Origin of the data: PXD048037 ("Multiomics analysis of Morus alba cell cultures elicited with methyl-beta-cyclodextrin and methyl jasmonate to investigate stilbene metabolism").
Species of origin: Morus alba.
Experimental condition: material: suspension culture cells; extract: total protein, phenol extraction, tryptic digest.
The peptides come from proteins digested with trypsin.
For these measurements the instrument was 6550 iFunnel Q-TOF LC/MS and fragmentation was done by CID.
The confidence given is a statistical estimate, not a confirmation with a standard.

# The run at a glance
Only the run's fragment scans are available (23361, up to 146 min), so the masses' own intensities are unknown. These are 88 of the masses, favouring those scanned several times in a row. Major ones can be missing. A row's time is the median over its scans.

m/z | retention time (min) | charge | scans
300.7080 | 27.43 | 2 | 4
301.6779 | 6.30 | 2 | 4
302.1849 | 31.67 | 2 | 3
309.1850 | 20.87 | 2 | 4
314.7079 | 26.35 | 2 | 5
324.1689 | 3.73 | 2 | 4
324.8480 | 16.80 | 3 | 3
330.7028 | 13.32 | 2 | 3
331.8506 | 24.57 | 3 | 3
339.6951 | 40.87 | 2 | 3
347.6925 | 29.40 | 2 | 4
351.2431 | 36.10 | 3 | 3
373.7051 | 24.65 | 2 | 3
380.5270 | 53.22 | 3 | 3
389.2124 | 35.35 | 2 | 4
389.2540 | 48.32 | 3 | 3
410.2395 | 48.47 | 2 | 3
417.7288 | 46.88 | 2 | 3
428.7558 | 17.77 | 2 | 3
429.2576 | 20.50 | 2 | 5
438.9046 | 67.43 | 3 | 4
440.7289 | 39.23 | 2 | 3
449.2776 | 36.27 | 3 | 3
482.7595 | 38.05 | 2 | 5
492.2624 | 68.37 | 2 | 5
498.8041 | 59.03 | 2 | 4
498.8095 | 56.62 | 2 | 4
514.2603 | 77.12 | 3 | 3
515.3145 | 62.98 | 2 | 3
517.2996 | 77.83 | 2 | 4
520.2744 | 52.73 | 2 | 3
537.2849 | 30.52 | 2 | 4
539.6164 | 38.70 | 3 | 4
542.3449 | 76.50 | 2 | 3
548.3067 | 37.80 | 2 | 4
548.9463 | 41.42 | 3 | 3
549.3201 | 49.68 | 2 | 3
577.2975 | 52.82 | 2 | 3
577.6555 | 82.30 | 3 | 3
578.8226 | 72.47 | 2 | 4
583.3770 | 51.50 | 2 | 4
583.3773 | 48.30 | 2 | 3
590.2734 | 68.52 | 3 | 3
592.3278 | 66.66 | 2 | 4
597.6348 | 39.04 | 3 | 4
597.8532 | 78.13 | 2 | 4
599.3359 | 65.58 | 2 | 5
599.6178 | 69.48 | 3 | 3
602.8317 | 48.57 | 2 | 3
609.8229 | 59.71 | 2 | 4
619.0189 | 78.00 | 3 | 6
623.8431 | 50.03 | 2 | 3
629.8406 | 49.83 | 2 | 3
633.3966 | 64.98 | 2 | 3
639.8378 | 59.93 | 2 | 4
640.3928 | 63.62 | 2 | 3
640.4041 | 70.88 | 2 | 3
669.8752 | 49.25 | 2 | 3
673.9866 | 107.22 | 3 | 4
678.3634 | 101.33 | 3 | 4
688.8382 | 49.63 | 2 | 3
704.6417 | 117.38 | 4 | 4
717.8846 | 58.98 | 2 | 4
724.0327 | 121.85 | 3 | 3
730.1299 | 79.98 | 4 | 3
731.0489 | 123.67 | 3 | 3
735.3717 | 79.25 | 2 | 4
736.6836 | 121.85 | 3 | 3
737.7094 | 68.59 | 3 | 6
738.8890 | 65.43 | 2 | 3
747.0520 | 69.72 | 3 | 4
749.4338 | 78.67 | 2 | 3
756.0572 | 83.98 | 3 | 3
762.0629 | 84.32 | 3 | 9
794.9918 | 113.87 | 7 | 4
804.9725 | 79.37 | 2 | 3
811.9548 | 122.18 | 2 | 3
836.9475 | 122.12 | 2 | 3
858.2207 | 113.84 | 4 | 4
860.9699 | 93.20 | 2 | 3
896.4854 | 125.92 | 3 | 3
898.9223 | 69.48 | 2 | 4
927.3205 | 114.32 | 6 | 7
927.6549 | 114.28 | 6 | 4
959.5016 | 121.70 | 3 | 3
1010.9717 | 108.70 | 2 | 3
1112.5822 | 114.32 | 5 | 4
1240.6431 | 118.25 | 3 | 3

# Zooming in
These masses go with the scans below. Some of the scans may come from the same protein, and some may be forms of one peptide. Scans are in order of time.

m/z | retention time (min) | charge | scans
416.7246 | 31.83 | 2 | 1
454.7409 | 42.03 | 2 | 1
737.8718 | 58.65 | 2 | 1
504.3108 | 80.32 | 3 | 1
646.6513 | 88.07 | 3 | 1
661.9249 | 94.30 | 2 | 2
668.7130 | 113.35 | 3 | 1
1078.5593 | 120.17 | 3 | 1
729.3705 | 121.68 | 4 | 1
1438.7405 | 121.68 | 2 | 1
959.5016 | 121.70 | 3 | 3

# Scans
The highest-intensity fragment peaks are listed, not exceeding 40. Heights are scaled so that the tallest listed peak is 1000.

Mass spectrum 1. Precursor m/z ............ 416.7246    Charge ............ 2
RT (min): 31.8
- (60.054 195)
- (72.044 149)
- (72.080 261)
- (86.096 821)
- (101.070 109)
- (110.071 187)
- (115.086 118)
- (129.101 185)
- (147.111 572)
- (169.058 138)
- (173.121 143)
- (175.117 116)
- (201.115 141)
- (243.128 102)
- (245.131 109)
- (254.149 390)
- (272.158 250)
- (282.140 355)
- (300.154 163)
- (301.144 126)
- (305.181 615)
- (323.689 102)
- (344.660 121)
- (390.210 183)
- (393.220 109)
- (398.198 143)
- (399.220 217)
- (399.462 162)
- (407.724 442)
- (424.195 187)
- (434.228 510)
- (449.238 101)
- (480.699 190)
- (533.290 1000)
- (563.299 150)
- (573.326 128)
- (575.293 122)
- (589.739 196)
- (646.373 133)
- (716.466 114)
Fragment annotation: [(533.29, "y5"), (86.10, "Imm-L/I"), (305.18, "y3"), (147.11, "y1"), (434.23, "y4"), (282.14, "b3-H2O"), (72.08, "Imm-V"), (272.16, "a3"), (399.22, "b4"), (129.10, "y1-H2O"), (300.15, "b3"), (72.04, "a1"), (169.06, "b2-H2O"), (646.37, "y6"), (323.69, "y6^2")]
Peptide: [Acetyl]-GSIVESAK (99%)
Protein: UMP-CMP kinase (L484_023892, W9RFW9, Morus notabilis)

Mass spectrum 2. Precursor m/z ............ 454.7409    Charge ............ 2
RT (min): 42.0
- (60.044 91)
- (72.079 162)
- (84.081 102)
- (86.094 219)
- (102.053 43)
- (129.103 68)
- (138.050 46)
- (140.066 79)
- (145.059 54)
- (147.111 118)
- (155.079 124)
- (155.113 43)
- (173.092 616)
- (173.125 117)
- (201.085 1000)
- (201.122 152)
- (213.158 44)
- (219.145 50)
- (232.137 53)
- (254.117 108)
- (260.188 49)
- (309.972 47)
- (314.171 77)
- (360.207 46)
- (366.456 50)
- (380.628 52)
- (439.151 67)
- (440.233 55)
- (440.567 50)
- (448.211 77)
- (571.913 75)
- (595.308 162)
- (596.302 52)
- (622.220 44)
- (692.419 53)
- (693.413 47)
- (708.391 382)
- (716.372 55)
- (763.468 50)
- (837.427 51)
Fragment annotation: [(201.09, "b2"), (173.09, "a2"), (708.39, "y6"), (86.09, "Imm-L/I"), (595.31, "y5"), (72.08, "Imm-V"), (147.11, "y1"), (84.08, "Imm-K-NH3"), (60.04, "Imm-S"), (314.17, "b3"), (129.10, "y1-H2O"), (837.43, "y7"), (102.05, "Imm-E")]
Peptide: AEIDSFVK (95%)
Protein: Dienelactone hydrolase domain-containing protein (L484_010045, W9SA73, Morus notabilis)

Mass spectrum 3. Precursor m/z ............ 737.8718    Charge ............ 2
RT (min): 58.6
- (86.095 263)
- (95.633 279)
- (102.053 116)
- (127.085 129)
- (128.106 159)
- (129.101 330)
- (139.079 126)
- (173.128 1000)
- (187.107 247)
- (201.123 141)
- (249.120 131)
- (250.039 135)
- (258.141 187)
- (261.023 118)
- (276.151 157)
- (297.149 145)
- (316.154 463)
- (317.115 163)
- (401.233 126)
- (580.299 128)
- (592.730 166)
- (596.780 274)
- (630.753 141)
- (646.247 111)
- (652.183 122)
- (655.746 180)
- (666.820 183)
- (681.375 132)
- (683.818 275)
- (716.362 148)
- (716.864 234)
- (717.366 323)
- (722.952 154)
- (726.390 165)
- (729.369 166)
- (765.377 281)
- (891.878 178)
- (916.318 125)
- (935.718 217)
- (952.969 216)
Fragment annotation: nothing assigned
Peptide: no confident match

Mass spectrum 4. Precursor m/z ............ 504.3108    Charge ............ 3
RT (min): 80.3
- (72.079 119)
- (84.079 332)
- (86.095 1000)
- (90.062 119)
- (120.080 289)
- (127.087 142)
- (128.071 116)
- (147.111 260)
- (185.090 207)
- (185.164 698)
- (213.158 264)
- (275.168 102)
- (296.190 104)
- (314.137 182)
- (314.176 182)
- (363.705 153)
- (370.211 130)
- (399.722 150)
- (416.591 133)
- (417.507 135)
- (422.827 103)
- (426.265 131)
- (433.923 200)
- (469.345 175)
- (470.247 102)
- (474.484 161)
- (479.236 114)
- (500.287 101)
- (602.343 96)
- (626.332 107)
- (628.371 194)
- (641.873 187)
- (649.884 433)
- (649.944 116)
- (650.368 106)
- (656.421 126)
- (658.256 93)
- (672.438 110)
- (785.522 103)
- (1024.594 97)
Fragment annotation: [(86.10, "Imm-L/I"), (185.16, "a2"), (649.88, "y11^2"), (84.08, "Imm-K-NH3"), (213.16, "b2"), (147.11, "y1"), (185.09, "internal PS"), (72.08, "Imm-V"), (672.44, "y5"), (785.52, "y6"), (275.17, "y2")]
Peptide: IVPSEVTIK[Carbamyl]LLQK (35%)
Protein: UMP-CMP kinase (L484_023892, W9RFW9, Morus notabilis), if the peptide is right

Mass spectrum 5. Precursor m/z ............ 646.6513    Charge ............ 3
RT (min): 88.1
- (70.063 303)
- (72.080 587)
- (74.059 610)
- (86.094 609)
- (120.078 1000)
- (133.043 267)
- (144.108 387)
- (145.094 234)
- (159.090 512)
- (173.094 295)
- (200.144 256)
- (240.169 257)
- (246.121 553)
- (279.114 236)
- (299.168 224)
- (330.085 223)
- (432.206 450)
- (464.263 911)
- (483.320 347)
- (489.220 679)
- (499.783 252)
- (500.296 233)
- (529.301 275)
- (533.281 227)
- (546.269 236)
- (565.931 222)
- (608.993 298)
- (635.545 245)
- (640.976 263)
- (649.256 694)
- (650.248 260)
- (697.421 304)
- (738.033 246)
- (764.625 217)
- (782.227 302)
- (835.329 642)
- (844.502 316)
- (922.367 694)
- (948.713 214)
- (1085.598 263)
Fragment annotation: [(120.08, "Imm-F"), (464.26, "b8-H2O^2"), (922.37, "y7"), (649.26, "y5"), (489.22, "y4"), (835.33, "y6"), (74.06, "Imm-T"), (86.09, "Imm-L/I"), (72.08, "Imm-V"), (159.09, "Imm-W"), (432.21, "y3"), (483.32, "b4"), (844.50, "b7"), (697.42, "b6"), (70.06, "Imm-P"), (173.09, "internal TA"), (133.04, "Imm-C(cam)"), (640.98, "p-NH3^3"), (1085.60, "b10-H2O"), (499.78, "b9-H2O^2")]
Peptide: K[Carbamyl]LVVVDFTASWC[Carbamidomethyl]GPC[Carbamidomethyl]R (75%) / [Carbamyl]-KLVVVDFTASWC[Carbamidomethyl]GPC[Carbamidomethyl]R (10%)
The fragments leave the site open.
Protein: Thioredoxin H-type 1 (L484_021898, W9S3Z3, Morus notabilis)

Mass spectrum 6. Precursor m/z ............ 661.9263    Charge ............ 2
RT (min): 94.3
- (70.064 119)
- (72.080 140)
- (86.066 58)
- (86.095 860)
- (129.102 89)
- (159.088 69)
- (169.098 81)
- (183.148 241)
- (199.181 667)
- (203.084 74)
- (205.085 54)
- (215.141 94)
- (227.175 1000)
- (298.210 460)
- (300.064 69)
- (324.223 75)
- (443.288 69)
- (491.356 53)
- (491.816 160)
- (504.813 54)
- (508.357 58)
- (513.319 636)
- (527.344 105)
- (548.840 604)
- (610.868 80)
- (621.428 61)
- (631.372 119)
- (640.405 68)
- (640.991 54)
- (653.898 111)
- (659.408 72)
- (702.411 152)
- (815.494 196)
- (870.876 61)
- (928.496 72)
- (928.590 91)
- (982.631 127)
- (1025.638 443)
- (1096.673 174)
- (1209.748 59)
Fragment annotation: [(227.18, "b2"), (86.10, "Imm-L/I"), (199.18, "a2"), (513.32, "y9^2"), (548.84, "y10^2"), (298.21, "b3"), (1025.64, "y9"), (815.49, "y7"), (1096.67, "y10"), (702.41, "y6"), (631.37, "y5"), (70.06, "Imm-P"), (928.59, "y8"), (129.10, "y1-H2O"), (169.10, "internal AP"), (621.43, "b6"), (1209.75, "y11"), (508.36, "b5"), (504.81, "y9-NH3^2")]
Peptide: LIAPILAELAK[Carbamyl]K (80%)
Protein: Thioredoxin H-type 1 (L484_021898, W9S3Z3, Morus notabilis), if the peptide is right

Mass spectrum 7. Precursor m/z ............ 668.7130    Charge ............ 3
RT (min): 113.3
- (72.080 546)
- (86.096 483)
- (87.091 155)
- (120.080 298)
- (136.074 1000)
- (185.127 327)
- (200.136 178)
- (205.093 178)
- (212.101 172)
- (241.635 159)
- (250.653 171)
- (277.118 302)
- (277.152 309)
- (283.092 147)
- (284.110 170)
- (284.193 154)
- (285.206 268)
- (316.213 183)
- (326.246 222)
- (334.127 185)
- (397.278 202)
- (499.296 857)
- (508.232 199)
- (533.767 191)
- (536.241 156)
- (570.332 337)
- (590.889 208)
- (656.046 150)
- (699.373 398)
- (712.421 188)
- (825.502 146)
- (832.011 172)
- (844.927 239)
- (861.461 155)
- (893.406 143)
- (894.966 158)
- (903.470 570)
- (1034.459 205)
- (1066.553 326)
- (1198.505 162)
Fragment annotation: [(136.07, "Imm-Y"), (499.30, "y4"), (903.47, "y8"), (72.08, "Imm-V"), (86.10, "Imm-L/I"), (699.37, "y6"), (570.33, "y5"), (185.13, "b2"), (277.15, "internal IY"), (277.12, "internal FE"), (120.08, "Imm-F"), (397.28, "b4"), (533.77, "y9^2"), (212.10, "internal PN"), (241.64, "y4-NH3^2"), (284.19, "b3"), (825.50, "b8")]
Peptide: LAVLLISDIYGFEAPNLR (99%)
Protein: Dienelactone hydrolase domain-containing protein (L484_010045, W9SA73, Morus notabilis)

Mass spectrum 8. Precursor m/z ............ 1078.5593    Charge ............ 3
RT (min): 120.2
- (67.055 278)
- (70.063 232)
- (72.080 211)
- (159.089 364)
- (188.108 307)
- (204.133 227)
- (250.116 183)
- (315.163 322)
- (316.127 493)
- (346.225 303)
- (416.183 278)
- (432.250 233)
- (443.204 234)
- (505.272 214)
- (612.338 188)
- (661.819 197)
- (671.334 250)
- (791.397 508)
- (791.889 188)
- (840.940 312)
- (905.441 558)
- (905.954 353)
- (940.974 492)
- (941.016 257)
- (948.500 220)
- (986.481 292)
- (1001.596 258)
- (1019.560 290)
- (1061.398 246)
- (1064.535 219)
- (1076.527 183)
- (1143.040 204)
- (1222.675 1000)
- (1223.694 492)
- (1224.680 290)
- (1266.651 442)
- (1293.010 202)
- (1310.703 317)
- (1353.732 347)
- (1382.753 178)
Fragment annotation: [(1222.68, "y10"), (905.44, "b16^2"), (791.40, "b14^2"), (940.97, "b17^2"), (1266.65, "b12"), (159.09, "Imm-W"), (1353.73, "y11"), (840.94, "b15^2"), (671.33, "b6"), (70.06, "Imm-P"), (72.08, "Imm-V")]
Peptide: VDVDELKPVAAEWEVEAMPTFLFLKEGK[Carbamyl] (30%) / VDVDELKPVAAEWEVEAMPTFLFLK[Carbamyl]EGK (5%)
The fragments leave the site open.
Protein: Thioredoxin H-type 1 (L484_021898, W9S3Z3, Morus notabilis), if the peptide is right

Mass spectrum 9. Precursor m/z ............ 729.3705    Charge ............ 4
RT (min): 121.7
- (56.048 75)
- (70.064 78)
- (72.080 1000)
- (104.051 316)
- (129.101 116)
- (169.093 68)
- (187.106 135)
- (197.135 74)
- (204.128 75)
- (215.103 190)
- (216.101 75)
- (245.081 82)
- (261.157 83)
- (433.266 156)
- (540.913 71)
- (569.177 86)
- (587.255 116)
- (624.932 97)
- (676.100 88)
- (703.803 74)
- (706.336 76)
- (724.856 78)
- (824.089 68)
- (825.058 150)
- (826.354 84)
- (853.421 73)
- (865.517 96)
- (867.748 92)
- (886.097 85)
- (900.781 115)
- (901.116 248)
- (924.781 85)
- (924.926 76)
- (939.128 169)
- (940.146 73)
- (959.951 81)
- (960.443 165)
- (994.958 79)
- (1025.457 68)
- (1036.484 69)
Fragment annotation: nothing assigned
Peptide: unknown

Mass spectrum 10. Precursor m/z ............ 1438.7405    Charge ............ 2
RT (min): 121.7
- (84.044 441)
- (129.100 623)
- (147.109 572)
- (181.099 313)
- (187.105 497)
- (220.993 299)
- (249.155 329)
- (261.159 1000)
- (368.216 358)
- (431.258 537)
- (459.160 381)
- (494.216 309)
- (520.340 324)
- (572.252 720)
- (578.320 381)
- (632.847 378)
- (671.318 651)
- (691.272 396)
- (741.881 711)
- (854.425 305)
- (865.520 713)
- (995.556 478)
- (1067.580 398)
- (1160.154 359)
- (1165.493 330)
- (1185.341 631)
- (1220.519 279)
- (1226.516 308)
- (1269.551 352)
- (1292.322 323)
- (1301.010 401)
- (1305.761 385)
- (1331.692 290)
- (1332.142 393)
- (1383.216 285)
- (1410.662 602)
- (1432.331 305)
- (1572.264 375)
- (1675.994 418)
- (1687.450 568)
Fragment annotation: [(865.52, "y7"), (671.32, "b6"), (129.10, "y1-H2O"), (147.11, "y1"), (187.11, "a2"), (995.56, "b9"), (84.04, "Imm-E-H2O"), (1067.58, "y9"), (520.34, "y4"), (1331.69, "y23^2")]
Peptide: VDVDELKPVAAEWEVEAMPTFLFLK (90%)
Protein: Thioredoxin H-type 1 (L484_021898, W9S3Z3, Morus notabilis)

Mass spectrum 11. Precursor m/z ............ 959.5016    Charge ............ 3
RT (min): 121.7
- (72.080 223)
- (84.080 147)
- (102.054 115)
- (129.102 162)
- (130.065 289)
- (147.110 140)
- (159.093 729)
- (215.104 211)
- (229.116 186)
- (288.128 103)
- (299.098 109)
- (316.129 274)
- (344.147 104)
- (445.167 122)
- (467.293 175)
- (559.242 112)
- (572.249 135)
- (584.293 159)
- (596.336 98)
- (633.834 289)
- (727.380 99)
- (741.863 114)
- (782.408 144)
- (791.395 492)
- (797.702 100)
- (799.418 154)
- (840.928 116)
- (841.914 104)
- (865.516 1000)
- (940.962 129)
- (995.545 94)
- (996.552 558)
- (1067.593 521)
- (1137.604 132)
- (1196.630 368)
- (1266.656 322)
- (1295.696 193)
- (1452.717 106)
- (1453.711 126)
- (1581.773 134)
Same neutral mass as scan 10, in a different charge state and at about the same time. The peaks in common include scan 10's b9, y1, y7 and y9.
Fragment annotation: [(865.52, "y7"), (159.09, "Imm-W"), (996.55, "y8"), (1067.59, "y9"), (791.40, "b14^2"), (1196.63, "y10"), (1266.66, "b12"), (633.83, "b12^2"), (316.13, "internal EW"), (72.08, "Imm-V"), (215.10, "b2"), (1295.70, "y11"), (229.12, "internal EV"), (129.10, "y1-H2O"), (799.42, "b7"), (84.08, "Imm-K-NH3"), (782.41, "b7-NH3"), (147.11, "y1"), (1581.77, "b14"), (1137.60, "b11"), (940.96, "b17^2"), (1453.71, "b13 M+1"), (840.93, "b15^2"), (102.05, "Imm-E"), (1452.72, "b13"), (344.15, "internal VDE"), (995.55, "b9")]
Peptide: VDVDELKPVAAEWEVEAMPTFLFLK (99%)
Protein: Thioredoxin H-type 1 (L484_021898, W9S3Z3, Morus notabilis)

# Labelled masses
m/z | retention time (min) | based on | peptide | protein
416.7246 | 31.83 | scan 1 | [Acetyl]-GSIVESAK | UMP-CMP kinase (W9RFW9)
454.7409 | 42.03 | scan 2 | AEIDSFVK | Dienelactone hydrolase domain-containing protein (W9SA73)
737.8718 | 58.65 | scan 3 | unlabelled | -
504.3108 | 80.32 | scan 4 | IVPSEVTIK[Carbamyl]LLQK (only a guess) | UMP-CMP kinase (W9RFW9), if the peptide is right
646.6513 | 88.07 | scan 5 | K[Carbamyl]LVVVDFTASWC[Carbamidomethyl]GPC[Carbamidomethyl]R (site uncertain) | Thioredoxin H-type 1 (W9S3Z3)
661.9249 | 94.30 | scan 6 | LIAPILAELAK[Carbamyl]K (uncertain) | Thioredoxin H-type 1 (W9S3Z3), if the peptide is right
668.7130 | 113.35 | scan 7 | LAVLLISDIYGFEAPNLR | Dienelactone hydrolase domain-containing protein (W9SA73)
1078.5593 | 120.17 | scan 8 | VDVDELKPVAAEWEVEAMPTFLFLKEGK[Carbamyl] (only a guess) | Thioredoxin H-type 1 (W9S3Z3), if the peptide is right
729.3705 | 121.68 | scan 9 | unlabelled | -
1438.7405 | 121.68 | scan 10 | VDVDELKPVAAEWEVEAMPTFLFLK | Thioredoxin H-type 1 (W9S3Z3)
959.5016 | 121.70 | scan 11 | VDVDELKPVAAEWEVEAMPTFLFLK | Thioredoxin H-type 1 (W9S3Z3)

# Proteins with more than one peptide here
- Scans 2 and 7: 2 peptides of Dienelactone hydrolase domain-containing protein (L484_010045, W9SA73, Morus notabilis). These scans cover residues 40-57 and 192-199 of its 239 residues.
- Scans 5, 10 and 11: 2 peptides of Thioredoxin H-type 1 (L484_021898, W9S3Z3, Morus notabilis). These scans cover residues 87-102 and 123-147 of its 174 residues. Scans 6 and 8 may belong here too.